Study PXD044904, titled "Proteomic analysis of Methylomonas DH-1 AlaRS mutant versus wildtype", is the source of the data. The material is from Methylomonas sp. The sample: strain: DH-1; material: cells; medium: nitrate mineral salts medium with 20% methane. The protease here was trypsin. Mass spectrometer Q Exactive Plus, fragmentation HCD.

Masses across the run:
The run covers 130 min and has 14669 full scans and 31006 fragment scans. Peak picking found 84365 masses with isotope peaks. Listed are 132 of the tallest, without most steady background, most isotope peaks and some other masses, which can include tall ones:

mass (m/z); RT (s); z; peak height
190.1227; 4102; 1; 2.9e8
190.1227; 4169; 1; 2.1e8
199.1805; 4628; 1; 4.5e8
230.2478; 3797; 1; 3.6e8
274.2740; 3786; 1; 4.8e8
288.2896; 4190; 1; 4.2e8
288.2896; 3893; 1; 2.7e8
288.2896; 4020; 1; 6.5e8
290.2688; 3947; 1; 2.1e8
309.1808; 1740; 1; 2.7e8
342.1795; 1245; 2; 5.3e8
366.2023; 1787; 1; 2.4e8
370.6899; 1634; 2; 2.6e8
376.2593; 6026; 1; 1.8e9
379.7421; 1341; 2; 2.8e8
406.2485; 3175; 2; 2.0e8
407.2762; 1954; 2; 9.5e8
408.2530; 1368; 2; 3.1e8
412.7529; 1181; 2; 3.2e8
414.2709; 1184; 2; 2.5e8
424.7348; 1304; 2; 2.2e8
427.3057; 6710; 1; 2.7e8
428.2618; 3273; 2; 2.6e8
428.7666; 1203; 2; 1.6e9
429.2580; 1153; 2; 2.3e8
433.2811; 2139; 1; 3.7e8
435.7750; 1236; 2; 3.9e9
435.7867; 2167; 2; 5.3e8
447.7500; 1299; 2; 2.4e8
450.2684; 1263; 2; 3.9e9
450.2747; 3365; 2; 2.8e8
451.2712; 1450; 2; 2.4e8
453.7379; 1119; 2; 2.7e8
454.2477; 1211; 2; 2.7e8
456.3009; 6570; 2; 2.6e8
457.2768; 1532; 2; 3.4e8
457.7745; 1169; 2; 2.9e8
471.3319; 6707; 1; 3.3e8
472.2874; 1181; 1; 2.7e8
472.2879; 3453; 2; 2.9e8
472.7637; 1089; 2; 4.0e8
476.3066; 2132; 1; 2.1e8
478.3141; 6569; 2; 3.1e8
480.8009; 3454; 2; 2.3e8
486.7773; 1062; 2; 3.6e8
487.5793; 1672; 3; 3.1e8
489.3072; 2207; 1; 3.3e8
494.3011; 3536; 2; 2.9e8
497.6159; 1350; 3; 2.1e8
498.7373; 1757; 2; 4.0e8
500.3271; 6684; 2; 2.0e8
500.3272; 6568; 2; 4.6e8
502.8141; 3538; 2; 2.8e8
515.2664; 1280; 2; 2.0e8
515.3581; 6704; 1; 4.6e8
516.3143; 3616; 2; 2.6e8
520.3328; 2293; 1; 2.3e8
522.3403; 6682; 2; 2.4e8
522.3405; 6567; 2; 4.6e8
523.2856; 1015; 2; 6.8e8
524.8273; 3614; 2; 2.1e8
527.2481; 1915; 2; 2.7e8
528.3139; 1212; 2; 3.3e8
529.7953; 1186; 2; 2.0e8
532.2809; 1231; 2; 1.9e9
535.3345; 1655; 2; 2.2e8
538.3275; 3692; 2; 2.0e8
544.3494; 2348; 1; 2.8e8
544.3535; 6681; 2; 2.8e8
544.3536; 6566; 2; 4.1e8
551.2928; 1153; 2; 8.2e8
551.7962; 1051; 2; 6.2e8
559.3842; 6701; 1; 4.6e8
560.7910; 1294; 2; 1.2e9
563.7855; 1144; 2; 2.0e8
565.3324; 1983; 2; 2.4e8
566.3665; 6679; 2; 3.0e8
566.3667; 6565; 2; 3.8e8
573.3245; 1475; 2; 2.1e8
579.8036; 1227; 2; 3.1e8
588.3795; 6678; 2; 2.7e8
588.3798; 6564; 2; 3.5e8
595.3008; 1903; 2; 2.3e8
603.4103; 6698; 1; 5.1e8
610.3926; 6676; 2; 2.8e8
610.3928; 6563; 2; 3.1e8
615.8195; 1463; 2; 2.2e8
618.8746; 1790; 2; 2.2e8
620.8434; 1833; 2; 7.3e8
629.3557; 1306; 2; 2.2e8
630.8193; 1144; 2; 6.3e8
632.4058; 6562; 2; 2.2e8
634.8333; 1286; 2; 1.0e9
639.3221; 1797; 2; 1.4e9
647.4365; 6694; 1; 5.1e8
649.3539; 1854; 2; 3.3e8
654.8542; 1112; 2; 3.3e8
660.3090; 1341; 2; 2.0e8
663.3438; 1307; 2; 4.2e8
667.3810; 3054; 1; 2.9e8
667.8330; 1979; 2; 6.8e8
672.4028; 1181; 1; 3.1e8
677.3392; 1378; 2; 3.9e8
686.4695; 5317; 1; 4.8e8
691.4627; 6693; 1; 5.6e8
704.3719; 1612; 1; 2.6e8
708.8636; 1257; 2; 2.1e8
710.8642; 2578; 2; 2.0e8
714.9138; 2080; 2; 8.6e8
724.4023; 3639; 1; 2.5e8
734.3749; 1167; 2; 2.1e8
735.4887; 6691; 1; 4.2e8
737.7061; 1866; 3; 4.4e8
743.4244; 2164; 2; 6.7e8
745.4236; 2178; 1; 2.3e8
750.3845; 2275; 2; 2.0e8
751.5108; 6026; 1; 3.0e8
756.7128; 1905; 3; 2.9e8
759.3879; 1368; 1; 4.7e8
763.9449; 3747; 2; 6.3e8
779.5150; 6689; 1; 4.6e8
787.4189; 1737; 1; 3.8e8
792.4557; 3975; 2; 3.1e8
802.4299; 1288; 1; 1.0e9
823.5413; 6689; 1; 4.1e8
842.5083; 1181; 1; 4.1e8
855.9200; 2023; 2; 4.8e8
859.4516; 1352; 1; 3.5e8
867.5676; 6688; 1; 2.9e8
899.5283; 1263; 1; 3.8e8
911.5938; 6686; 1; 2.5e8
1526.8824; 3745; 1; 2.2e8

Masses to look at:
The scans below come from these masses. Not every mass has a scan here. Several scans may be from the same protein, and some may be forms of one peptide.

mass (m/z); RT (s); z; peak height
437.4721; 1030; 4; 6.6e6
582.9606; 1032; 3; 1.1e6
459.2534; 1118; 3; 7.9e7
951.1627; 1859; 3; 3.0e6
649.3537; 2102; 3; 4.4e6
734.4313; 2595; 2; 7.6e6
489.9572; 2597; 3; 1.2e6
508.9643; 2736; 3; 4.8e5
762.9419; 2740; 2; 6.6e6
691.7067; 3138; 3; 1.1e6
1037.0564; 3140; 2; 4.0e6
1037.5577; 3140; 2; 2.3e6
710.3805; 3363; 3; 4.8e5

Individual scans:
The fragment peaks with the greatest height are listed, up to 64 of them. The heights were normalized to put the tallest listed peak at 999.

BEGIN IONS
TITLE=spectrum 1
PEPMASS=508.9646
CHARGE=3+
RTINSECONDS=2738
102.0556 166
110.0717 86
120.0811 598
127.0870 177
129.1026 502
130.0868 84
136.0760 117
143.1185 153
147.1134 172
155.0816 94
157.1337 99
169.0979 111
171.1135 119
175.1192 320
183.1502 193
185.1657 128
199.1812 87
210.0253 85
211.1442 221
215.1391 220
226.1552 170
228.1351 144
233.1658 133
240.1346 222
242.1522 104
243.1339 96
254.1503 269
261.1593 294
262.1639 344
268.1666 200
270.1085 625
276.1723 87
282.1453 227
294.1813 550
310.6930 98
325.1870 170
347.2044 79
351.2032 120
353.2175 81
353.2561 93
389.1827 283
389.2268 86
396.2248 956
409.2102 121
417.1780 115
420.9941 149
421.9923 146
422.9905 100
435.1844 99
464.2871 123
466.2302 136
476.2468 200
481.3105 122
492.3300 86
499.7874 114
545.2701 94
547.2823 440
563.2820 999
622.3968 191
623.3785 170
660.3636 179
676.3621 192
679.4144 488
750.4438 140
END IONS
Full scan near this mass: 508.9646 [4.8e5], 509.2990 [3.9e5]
Annotation: y(1) +K = 147.1134, y(2) +F = 294.1813, y(3) +D = 409.2102, y(4) +G = 466.2302, y(5) +P = 563.2820, y(5)++ = 282.1453, y(6) +L = 676.3621, b(2) +(carb)-IP = 254.1503, b(3) +A = 325.1870, b(4) +A = 396.2248, b(6) +LI = 622.3968, b(7) +G = 679.4144, y(1)-NH3 = 130.0868, y(2)-H2O = 276.1723, y(5)-H2O = 545.2701, y(10)-H2O++ = 499.7874, a(1) = 129.1026, a(2) = 226.1552, int PG-CO = 127.0870, int IG-CO = 143.1185, int PG = 155.0816, int PA = 169.0979, int IG = 171.1135, int LP-CO = 183.1502, int LP = 211.1442, int GAV = 228.1351, int PAA = 240.1346, int IGA = 242.1522, int LPG = 268.1666, int PGD = 270.1085, int PAAL = 353.2175, int PGDF = 417.1780, Imm-F = 120.0811
Interpretation: (carb)-IPAALIGAVLPGDFK - 85% / anything else - 15%
Source protein: a variant or close relative of Phenylalanine--tRNA ligase beta subunit (pheT, A0A291IIH5, Methylomonas koyamae)

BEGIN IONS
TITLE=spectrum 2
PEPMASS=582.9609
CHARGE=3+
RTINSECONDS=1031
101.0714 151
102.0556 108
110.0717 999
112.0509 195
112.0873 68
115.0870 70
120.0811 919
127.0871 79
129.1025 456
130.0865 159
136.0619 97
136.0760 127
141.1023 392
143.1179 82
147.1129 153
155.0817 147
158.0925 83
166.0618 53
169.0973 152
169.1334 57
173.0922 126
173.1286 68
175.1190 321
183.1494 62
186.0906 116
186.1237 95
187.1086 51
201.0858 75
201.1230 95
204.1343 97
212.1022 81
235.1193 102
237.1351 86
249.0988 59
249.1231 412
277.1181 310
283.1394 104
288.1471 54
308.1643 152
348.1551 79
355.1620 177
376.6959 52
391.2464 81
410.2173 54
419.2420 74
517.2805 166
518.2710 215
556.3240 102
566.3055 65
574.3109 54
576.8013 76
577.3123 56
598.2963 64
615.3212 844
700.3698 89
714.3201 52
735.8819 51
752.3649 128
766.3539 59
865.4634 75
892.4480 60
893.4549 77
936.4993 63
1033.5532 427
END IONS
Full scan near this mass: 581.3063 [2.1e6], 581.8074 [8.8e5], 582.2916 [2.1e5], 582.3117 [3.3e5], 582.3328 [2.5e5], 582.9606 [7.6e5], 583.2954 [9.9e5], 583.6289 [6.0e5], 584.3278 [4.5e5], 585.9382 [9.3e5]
Annotation: y(1) +R = 175.1190, y(5) = 518.2710, y(6) +P = 615.3212, y(6)++ = 308.1643, y(7)++ +H = 376.6959, y(8) +L = 865.4634, y(9) +A = 936.4993, y(10) +P = 1033.5532, y(10)++ = 517.2805, y(13)++ +TQH = 700.3698, y(14)++ +A = 735.8819, b(2) +FE = 277.1181, b(3) +A = 348.1551, b(6) +TQH = 714.3201, y(1)-NH3 = 158.0925, y(6)-NH3 = 598.2963, y(11)-H2O++ = 576.8013, a(2) = 249.1231, int PG-CO = 127.0871, int PA-CO = 141.1023, int PG = 155.0817, int PA = 169.0973, int AT = 173.0922, int EA = 201.0858, int HP = 235.1193, int PGQ = 283.1394, int HPAL = 419.2420, Imm-Q = 101.0714, Imm-E = 102.0556, Imm-H = 110.0717, Imm-R-NH3 = 112.0873, Imm-F = 120.0811
Interpretation: FEATQHPALHPGQSAR - 99%
Source protein: a variant or close relative of Phenylalanine--tRNA ligase beta subunit (pheT, A0A291IIH5, Methylomonas koyamae)

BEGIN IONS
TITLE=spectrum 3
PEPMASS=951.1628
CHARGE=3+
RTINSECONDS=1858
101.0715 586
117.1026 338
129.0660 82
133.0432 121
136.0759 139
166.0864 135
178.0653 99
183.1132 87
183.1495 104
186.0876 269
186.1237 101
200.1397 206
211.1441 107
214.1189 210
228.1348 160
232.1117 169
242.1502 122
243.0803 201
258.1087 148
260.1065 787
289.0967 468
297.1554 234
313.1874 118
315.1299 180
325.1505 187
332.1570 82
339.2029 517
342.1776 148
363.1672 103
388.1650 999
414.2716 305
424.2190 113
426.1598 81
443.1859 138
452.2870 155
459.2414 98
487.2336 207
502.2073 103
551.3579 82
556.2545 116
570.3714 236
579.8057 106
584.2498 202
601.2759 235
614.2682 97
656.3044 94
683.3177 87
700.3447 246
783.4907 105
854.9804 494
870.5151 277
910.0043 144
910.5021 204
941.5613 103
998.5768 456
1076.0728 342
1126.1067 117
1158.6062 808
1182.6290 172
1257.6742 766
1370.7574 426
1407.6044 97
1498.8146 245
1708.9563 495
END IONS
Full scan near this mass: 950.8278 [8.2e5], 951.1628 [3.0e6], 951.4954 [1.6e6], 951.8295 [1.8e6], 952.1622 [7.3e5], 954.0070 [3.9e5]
Annotation: y(4) = 414.2716, y(5) +R = 570.3714, y(7) +NV = 783.4907, y(8) +S = 870.5151, y(9) +A = 941.5613, y(10) +G = 998.5768, y(11) +C(cam) = 1158.6062, y(11)++ = 579.8057, y(12) +V = 1257.6742, y(13) +I = 1370.7574, y(14) +Q = 1498.8146, y(16) +PL = 1708.9563, y(16)++ = 854.9804, y(20)++ = 1076.0728, y(22)++ +NV = 1182.6290, b(2) +VC(cam) = 260.1065, b(3) +Q = 388.1650, b(4) +V = 487.2336, b(5) +N = 601.2759, b(6) +V = 700.3447, y(17)-H2O++ = 910.0043, y(17)-NH3++ = 910.5021, b(5)-NH3 = 584.2498, b(6)-NH3 = 683.3177, a(2) = 232.1117, a(4) = 459.2414, int GA = 129.0660, int PL-CO = 183.1495, int GQ = 186.0876, int VN-CO = 186.1237, int QV-CO = 200.1397, int PL = 211.1441, int VN = 214.1189, int QV = 228.1348, int LQ = 242.1502, int QE = 258.1087, int C(cam)Q = 289.0967, int VNV = 313.1874, int GQE = 315.1299, int QPL = 339.2029, int QVN = 342.1776, int GQEQ = 443.1859, int PLQI = 452.2870, int C(cam)QVN = 502.2073, int PLQIV = 551.3579, Imm-Q = 101.0715, Imm-C(cam) = 133.0432
Interpretation: VC(cam)QVNVGQEQPLQIVC(cam)GASNVRPGLK at M+1 - 99%
Source protein: a variant or close relative of Phenylalanine--tRNA ligase beta subunit (pheT, A0A291IIH5, Methylomonas koyamae)

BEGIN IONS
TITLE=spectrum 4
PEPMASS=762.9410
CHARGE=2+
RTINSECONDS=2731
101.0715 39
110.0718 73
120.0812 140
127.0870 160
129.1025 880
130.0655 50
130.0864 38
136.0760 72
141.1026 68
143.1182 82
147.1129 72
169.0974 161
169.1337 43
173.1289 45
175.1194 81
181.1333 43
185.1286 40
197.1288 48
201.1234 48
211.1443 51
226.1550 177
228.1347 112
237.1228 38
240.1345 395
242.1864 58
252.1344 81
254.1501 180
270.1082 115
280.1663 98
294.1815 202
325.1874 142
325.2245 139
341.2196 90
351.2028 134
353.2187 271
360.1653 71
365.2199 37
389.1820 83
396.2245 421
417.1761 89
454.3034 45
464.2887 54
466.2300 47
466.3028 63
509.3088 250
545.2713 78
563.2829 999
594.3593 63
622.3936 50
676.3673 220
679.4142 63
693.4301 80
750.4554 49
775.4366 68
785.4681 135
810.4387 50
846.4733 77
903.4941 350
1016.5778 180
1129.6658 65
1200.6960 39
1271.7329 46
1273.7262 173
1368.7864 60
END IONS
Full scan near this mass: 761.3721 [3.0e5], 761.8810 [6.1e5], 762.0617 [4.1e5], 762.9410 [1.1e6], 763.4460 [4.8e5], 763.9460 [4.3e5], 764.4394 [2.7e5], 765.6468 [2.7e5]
The same neutral mass as scan 1, in a different charge state and at about the same time. Shared peaks include that scan's b(4), b(6), b(7), y(1), y(2), y(4), y(5) and y(6).
Annotation: y(1) +K = 147.1129, y(2) +F = 294.1815, y(4) +GD = 466.2300, y(5) +P = 563.2829, y(6) +L = 676.3673, y(7) +V = 775.4366, y(8) +A = 846.4733, y(9) +G = 903.4941, y(10) +I = 1016.5778, y(11) +L = 1129.6658, y(12) +A = 1200.6960, y(13) +A = 1271.7329, y(14) +P = 1368.7864, b(2) +(carb)-IP = 254.1501, b(3) +A = 325.1874, b(4) +A = 396.2245, b(5) +L = 509.3088, b(6) +I = 622.3936, b(7) +G = 679.4142, b(8) +A = 750.4554, y(1)-NH3 = 130.0864, y(5)-H2O = 545.2713, a(1) = 129.1025, a(2) = 226.1550, int PA-CO = 141.1026, int PA = 169.0974, int AL = 185.1286, int LP = 211.1443, int GAV = 228.1347, int PAA = 240.1345, int PGD = 270.1082, int IGAV = 341.2196, int PAAL = 353.2187, int PGDF = 417.1761, int PAALI = 466.3028, Imm-F = 120.0812
Interpretation: (carb)-IPAALIGAVLPGDFK - 90%
Source protein: a variant or close relative of Phenylalanine--tRNA ligase beta subunit (pheT, A0A291IIH5, Methylomonas koyamae)

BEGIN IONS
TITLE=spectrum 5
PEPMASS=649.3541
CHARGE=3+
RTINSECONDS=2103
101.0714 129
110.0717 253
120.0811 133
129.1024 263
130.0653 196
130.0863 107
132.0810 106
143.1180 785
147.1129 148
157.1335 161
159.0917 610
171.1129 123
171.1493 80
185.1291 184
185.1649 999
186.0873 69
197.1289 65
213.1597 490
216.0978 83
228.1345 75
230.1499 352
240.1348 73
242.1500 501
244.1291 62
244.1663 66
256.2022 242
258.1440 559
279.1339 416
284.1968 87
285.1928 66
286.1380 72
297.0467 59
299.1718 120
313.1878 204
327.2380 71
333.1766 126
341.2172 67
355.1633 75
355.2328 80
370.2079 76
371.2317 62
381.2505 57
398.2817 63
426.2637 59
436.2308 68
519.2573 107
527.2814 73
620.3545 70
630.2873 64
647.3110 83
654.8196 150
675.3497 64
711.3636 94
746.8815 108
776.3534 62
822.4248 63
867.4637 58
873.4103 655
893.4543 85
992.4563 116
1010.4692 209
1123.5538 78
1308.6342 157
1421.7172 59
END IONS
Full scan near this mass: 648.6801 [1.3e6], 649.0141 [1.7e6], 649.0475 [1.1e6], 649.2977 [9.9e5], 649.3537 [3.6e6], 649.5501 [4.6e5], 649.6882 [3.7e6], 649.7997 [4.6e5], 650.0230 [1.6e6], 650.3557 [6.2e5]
Annotation: y(1) +K = 147.1129, y(3) +GE = 333.1766, y(4) +W = 519.2573, y(5) +Q = 647.3110, y(6) +E = 776.3534, y(7) +P = 873.4103, y(8) +H = 1010.4692, y(9) +I = 1123.5538, y(11) +GQ = 1308.6342, y(11)++ = 654.8196, y(12) +L = 1421.7172, y(12)++ = 711.3636, y(13)++ +A = 746.8815, b(2) +VL = 213.1597, b(3) +A = 284.1968, b(4) +G = 341.2172, y(1)-H2O = 129.1024, y(1)-NH3 = 130.0863, y(2)-H2O = 258.1440, y(5)-NH3 = 630.2873, y(8)-H2O = 992.4563, a(2) = 185.1649, a(3) = 256.2022, int GL-CO = 143.1180, int LA-CO = 157.1335, int GL = 171.1129, int LA = 185.1291, int GQ = 186.0873, int QI = 242.1500, int LGQ = 299.1718, int AGLA = 313.1878, int PEQ = 355.1633, int LAGL = 355.2328, int ALGQ = 370.2079, int GQIH = 436.2308, Imm-Q = 101.0714, Imm-H = 110.0717, Imm-W = 159.0917
Interpretation: VLAGLALGQIHPEQWGEK - 99%
Source protein: a variant or close relative of Phenylalanine--tRNA ligase beta subunit (pheT, A0A291IIH5, Methylomonas koyamae)

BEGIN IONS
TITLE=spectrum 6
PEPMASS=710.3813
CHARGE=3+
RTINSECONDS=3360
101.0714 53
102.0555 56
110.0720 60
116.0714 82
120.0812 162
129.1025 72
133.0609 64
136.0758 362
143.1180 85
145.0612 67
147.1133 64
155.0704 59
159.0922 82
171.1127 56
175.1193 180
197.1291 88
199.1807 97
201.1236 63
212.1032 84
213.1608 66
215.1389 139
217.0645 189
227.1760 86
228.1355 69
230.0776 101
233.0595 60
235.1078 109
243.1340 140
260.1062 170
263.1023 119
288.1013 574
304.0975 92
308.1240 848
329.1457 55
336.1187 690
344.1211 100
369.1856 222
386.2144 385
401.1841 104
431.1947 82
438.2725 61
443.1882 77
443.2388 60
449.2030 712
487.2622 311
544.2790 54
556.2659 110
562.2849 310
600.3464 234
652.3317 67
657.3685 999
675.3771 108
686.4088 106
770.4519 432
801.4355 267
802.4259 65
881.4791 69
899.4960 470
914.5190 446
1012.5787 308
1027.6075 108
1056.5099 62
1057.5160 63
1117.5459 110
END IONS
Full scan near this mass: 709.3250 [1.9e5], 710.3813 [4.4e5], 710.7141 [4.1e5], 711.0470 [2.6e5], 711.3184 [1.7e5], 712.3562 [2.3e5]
Annotation: y(1) +R = 175.1193, y(3) +PN = 386.2144, y(4) +T = 487.2622, y(5) +L = 600.3464, y(6) +G = 657.3685, y(7) +L = 770.4519, y(8) +E = 899.4960, y(9) +I = 1012.5787, b(2) +(cam)-DY = 336.1187, b(3) +L = 449.2030, b(4) +L = 562.2849, b(5) +L = 675.3771, b(9) = 1117.5459, y(3)-NH3 = 369.1856, y(8)-H2O = 881.4791, b(3)-H2O = 431.1947, b(4)-H2O = 544.2790, a(1) = 145.0612, a(2) = 308.1240, int LG-CO = 143.1180, int LG = 171.1127, int LT-H2O = 197.1291, int LL-CO = 199.1807, int PN = 212.1032, int VI = 213.1608, int LT = 215.1389, int LL = 227.1760, int LN = 228.1355, int ND = 230.0776, int IE = 243.1340, int DNV = 329.1457, int NDN = 344.1211, int NDNV = 443.1882, Imm-E = 102.0555, Imm-Y = 136.0758
Interpretation: (cam)-DYLLLNDNVIELGLTPNR - 65% / D(cam)YLLLNDNVIELGLTPNR - 5% / anything else - 30%
Same sequence; the site is what is uncertain.
Source protein: a variant or close relative of Phenylalanine--tRNA ligase beta subunit (pheT, A0A291IIH5, Methylomonas koyamae), if the peptide is right

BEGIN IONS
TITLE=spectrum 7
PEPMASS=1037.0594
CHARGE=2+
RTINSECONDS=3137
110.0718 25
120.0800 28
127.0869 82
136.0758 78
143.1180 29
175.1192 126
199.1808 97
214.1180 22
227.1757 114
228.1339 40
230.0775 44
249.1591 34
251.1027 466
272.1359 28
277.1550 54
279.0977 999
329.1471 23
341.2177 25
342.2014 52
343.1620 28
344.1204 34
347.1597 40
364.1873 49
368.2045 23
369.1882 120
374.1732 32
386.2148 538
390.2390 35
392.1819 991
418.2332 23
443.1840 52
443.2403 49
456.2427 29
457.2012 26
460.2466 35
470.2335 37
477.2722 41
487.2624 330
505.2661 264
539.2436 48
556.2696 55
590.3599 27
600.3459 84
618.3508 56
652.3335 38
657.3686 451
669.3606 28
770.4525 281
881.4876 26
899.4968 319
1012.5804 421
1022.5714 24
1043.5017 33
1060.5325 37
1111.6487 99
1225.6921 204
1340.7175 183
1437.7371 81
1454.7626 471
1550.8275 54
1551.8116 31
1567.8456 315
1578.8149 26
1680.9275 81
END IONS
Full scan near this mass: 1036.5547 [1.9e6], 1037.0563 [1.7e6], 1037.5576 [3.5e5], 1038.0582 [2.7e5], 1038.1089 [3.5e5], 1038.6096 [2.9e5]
Annotation: y(1) +R = 175.1192, y(3) +PN = 386.2148, y(4) +T = 487.2624, y(5) +L = 600.3459, y(6) +G = 657.3686, y(7) +L = 770.4525, y(8) +E = 899.4968, y(9) +I = 1012.5804, y(10) +V = 1111.6487, y(11) +N = 1225.6921, y(12) +D = 1340.7175, y(13) +N = 1454.7626, y(14) +L = 1567.8456, y(15) +L = 1680.9275, b(2) +DY = 279.0977, b(3) +L = 392.1819, b(4) +L = 505.2661, b(5) +L = 618.3508, b(9) = 1060.5325, y(2)-NH3 = 272.1359, y(3)-H2O = 368.2045, y(3)-NH3 = 369.1882, y(4)-NH3 = 470.2335, y(8)-H2O = 881.4876, y(13)-NH3 = 1437.7371, y(14)-NH3 = 1550.8275, b(3)-H2O = 374.1732, b(9)-NH3 = 1043.5017, a(2) = 251.1027, a(3) = 364.1873, a(4) = 477.2722, a(5) = 590.3599, int LL-CO = 199.1808, int NV = 214.1180, int LL = 227.1757, int LN = 228.1339, int ND = 230.0775, int YL-CO = 249.1591, int YL = 277.1550, int DNV = 329.1471, int LLN = 341.2177, int VIE = 342.2014, int LND = 343.1620, int NDN = 344.1204, int YLL = 390.2390, int LLND = 456.2427, int LNDN = 457.2012, Imm-Y = 136.0758
Interpretation: DYLLLNDNVIELGLTPNR at M+1 - 99%
Source protein: a variant or close relative of Phenylalanine--tRNA ligase beta subunit (pheT, A0A291IIH5, Methylomonas koyamae)

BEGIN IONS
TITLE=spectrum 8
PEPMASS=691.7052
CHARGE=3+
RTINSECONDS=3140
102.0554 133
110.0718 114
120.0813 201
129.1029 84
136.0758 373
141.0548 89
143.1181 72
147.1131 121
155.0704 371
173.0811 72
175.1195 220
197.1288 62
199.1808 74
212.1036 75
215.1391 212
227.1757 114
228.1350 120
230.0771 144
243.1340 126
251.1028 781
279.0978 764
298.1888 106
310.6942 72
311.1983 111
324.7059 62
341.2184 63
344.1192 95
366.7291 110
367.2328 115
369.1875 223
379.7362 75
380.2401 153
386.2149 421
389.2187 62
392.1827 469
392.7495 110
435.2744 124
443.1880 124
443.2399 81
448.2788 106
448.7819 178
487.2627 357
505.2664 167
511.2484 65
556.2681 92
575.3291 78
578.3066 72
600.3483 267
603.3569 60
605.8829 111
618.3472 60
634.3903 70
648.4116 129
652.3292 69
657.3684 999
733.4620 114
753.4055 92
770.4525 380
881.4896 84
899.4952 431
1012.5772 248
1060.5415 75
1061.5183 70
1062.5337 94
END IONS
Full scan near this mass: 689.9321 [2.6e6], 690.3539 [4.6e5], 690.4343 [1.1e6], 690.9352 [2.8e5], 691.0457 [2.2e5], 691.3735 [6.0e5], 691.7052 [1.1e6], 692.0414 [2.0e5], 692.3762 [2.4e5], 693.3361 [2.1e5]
Annotation: y(1) +R = 175.1195, y(3) +PN = 386.2149, y(4) +T = 487.2627, y(5) +L = 600.3483, y(6) +G = 657.3684, y(7) +L = 770.4525, y(8) +E = 899.4952, y(9) +I = 1012.5772, b(2) +DY = 279.0978, b(3) +L = 392.1827, b(4) +L = 505.2664, b(5) +L = 618.3472, b(9) = 1060.5415, y(3)-NH3 = 369.1875, y(8)-H2O = 881.4896, a(2) = 251.1028, int LT-H2O = 197.1288, int LL-CO = 199.1808, int PN = 212.1036, int LT = 215.1391, int LL = 227.1757, int LN = 228.1350, int ND = 230.0771, int IE = 243.1340, int LLN = 341.2184, int NDN = 344.1192, int NDNV = 443.1880, Imm-E = 102.0554, Imm-Y = 136.0758
Interpretation: DYLLLNDNVIELGLTPNR at M+1 - 90%
Source protein: a variant or close relative of Phenylalanine--tRNA ligase beta subunit (pheT, A0A291IIH5, Methylomonas koyamae)

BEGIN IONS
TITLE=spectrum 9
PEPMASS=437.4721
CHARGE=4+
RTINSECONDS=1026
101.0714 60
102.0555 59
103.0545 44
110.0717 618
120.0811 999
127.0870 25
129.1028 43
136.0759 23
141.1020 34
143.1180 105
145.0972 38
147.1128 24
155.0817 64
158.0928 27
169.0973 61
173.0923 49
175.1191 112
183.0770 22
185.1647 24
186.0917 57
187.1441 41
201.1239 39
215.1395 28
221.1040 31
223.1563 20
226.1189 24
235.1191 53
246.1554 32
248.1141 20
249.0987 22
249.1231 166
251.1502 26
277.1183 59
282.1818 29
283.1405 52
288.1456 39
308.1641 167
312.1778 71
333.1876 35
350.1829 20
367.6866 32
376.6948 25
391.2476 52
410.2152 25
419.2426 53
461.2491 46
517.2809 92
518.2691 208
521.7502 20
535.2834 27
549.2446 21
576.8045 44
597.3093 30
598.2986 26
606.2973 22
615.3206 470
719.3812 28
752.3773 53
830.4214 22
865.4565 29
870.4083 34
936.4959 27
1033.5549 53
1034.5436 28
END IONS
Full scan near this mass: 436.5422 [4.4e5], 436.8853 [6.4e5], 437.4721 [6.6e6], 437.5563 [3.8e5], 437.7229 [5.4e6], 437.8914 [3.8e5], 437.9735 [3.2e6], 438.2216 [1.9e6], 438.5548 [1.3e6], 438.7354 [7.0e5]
Same neutral mass as scan 2, at another charge and at about the same time. Shared peaks include scan 2's y(5), y(6), y(6)++, y(7)++, y(8), y(9), y(10) and y(10)++.
Annotation: y(1) +R = 175.1191, y(2) +A = 246.1554, y(3) +S = 333.1876, y(4) +Q = 461.2491, y(5) +G = 518.2691, y(6) +P = 615.3206, y(6)++ = 308.1641, y(7) +H = 752.3773, y(7)++ = 376.6948, y(8) +L = 865.4565, y(9) +A = 936.4959, y(10) +P = 1033.5549, y(10)++ = 517.2809, b(2) +FE = 277.1183, y(1)-NH3 = 158.0928, y(6)-H2O = 597.3093, y(6)-NH3 = 598.2986, y(7)-H2O++ = 367.6866, y(11)-H2O++ = 576.8045, b(11)-H2O++ = 606.2973, a(2) = 249.1231, int PG-CO = 127.0870, int PA-CO = 141.1020, int AT-CO = 145.0972, int PG = 155.0817, int PA = 169.0973, int AT = 173.0923, int LH-CO = 223.1563, int HP = 235.1191, int LH = 251.1502, int PAL = 282.1818, int PGQ = 283.1405, int HPAL = 419.2426, Imm-Q = 101.0714, Imm-E = 102.0555, Imm-H = 110.0717, Imm-F = 120.0811
Interpretation: FEATQHPALHPGQSAR - 99%
Source protein: a variant or close relative of Phenylalanine--tRNA ligase beta subunit (pheT, A0A291IIH5, Methylomonas koyamae)

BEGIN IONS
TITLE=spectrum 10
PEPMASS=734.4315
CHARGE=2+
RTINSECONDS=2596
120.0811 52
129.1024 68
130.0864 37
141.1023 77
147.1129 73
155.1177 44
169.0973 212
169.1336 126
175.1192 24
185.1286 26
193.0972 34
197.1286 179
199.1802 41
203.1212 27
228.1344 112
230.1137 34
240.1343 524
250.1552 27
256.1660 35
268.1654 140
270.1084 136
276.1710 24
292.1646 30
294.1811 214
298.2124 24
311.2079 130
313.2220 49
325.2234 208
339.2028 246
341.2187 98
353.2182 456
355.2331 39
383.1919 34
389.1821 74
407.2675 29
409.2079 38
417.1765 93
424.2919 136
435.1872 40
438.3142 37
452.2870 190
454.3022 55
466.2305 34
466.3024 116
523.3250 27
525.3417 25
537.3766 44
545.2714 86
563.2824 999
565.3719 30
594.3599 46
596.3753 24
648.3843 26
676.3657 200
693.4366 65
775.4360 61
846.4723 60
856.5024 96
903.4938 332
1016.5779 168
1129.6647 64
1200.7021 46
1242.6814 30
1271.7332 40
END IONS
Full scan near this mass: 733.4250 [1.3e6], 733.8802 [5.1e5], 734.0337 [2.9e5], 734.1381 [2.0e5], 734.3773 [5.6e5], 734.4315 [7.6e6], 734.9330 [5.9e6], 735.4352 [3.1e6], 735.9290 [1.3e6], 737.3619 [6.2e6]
Annotation: y(1) +K = 147.1129, y(2) +F = 294.1811, y(3) +D = 409.2079, y(4) +G = 466.2305, y(5) +P = 563.2824, y(6) +L = 676.3657, y(7) +V = 775.4360, y(8) +A = 846.4723, y(9) +G = 903.4938, y(10) +I = 1016.5779, y(11) +L = 1129.6647, y(12) +A = 1200.7021, y(13) +A = 1271.7332, b(2) +VP = 197.1286, b(3) +A = 268.1654, b(4) +A = 339.2028, b(5) +L = 452.2870, b(6) +I = 565.3719, b(8) +GA = 693.4366, y(1)-H2O = 129.1024, y(1)-NH3 = 130.0864, y(2)-H2O = 276.1710, y(5)-H2O = 545.2714, b(3)-H2O = 250.1552, a(2) = 169.1336, a(4) = 311.2079, a(5) = 424.2919, a(6) = 537.3766, int PA-CO = 141.1023, int PA = 169.0973, int AL = 185.1286, int GAV = 228.1344, int PAA = 240.1343, int AAL = 256.1660, int PGD = 270.1084, int ALI = 298.2124, int IGAV = 341.2187, int PAAL = 353.2182, int ALIG = 355.2331, int LPGD = 383.1919, int PGDF = 417.1765, int PAALI = 466.3024, int PAALIG = 523.3250, Imm-F = 120.0811
Interpretation: VPAALIGAVLPGDFK - 99%
Source protein: Phenylalanine--tRNA ligase beta subunit (pheT, A0A291IIH5, Methylomonas koyamae)

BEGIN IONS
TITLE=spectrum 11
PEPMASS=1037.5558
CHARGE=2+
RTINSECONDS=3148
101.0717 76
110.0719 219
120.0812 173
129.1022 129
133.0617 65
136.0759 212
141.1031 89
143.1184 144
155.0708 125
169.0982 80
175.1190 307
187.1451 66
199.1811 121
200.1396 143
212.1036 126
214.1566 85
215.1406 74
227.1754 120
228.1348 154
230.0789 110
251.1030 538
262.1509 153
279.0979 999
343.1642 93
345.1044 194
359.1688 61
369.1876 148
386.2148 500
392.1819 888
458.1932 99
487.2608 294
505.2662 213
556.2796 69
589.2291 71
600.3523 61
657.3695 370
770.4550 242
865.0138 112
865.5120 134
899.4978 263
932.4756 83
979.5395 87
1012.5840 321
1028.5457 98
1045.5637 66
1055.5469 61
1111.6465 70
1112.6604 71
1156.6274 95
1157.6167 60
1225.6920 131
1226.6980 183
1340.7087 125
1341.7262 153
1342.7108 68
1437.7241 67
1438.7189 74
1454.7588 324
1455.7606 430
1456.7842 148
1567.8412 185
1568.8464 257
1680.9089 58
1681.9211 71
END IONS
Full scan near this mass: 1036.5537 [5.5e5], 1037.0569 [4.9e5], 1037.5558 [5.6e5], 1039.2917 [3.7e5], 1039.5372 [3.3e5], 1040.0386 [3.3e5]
Annotation: y(1) +R = 175.1190, y(3) +PN = 386.2148, y(4) +T = 487.2608, y(5) +L = 600.3523, y(6) +G = 657.3695, y(7) +L = 770.4550, y(8) +E = 899.4978, y(9) +I = 1012.5840, y(10) +V = 1111.6465, y(11) +N = 1225.6920, y(12) +D = 1340.7087, y(13) +N = 1454.7588, y(14) +L = 1567.8412, y(15) +L = 1680.9089, b(2) +DY = 279.0979, b(3) +L = 392.1819, b(4) +L = 505.2662, y(3)-NH3 = 369.1876, y(13)-NH3 = 1437.7241, a(2) = 251.1030, int LT-CO = 187.1451, int LL-CO = 199.1811, int LN-CO = 200.1396, int PN = 212.1036, int LT = 215.1406, int LL = 227.1754, int LN = 228.1348, int ND = 230.0789, int LND = 343.1642, Imm-Y = 136.0759, y(11) isotope = 1226.6980, y(13)-NH3 isotope = 1438.7189, y(13) isotope = 1455.7606, y(14) isotope = 1568.8464, y(15) isotope = 1681.9211
Interpretation: DYLLLNDNVIELGLTPNR at M+2 - 95%
Source protein: a variant or close relative of Phenylalanine--tRNA ligase beta subunit (pheT, A0A291IIH5, Methylomonas koyamae)

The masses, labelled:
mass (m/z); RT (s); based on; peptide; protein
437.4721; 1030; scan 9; FEATQHPALHPGQSAR; a variant or close relative of pheT
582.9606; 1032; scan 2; FEATQHPALHPGQSAR; a variant or close relative of pheT
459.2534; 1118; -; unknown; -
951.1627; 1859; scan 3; VC(cam)QVNVGQEQPLQIVC(cam)GASNVRPGLK at M+1; a variant or close relative of pheT
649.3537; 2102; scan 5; VLAGLALGQIHPEQWGEK; a variant or close relative of pheT
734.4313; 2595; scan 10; VPAALIGAVLPGDFK; pheT
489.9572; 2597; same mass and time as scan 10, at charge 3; VPAALIGAVLPGDFK; pheT
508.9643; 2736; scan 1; (carb)-IPAALIGAVLPGDFK; a variant or close relative of pheT
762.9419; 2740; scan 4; (carb)-IPAALIGAVLPGDFK; a variant or close relative of pheT
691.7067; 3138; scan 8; DYLLLNDNVIELGLTPNR at M+1; a variant or close relative of pheT
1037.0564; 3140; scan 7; DYLLLNDNVIELGLTPNR at M+1; a variant or close relative of pheT
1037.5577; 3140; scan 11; DYLLLNDNVIELGLTPNR at M+2; a variant or close relative of pheT
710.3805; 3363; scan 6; (cam)-DYLLLNDNVIELGLTPNR (uncertain); a variant or close relative of pheT, if the peptide is right

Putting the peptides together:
- Scans 1, 2, 3, 4, 5, 7, 8, 9, 10 and 11: 6 peptides of Phenylalanine--tRNA ligase beta subunit (pheT, A0A291IIH5, Methylomonas koyamae) or of its close relatives. Scan 6 may belong here too.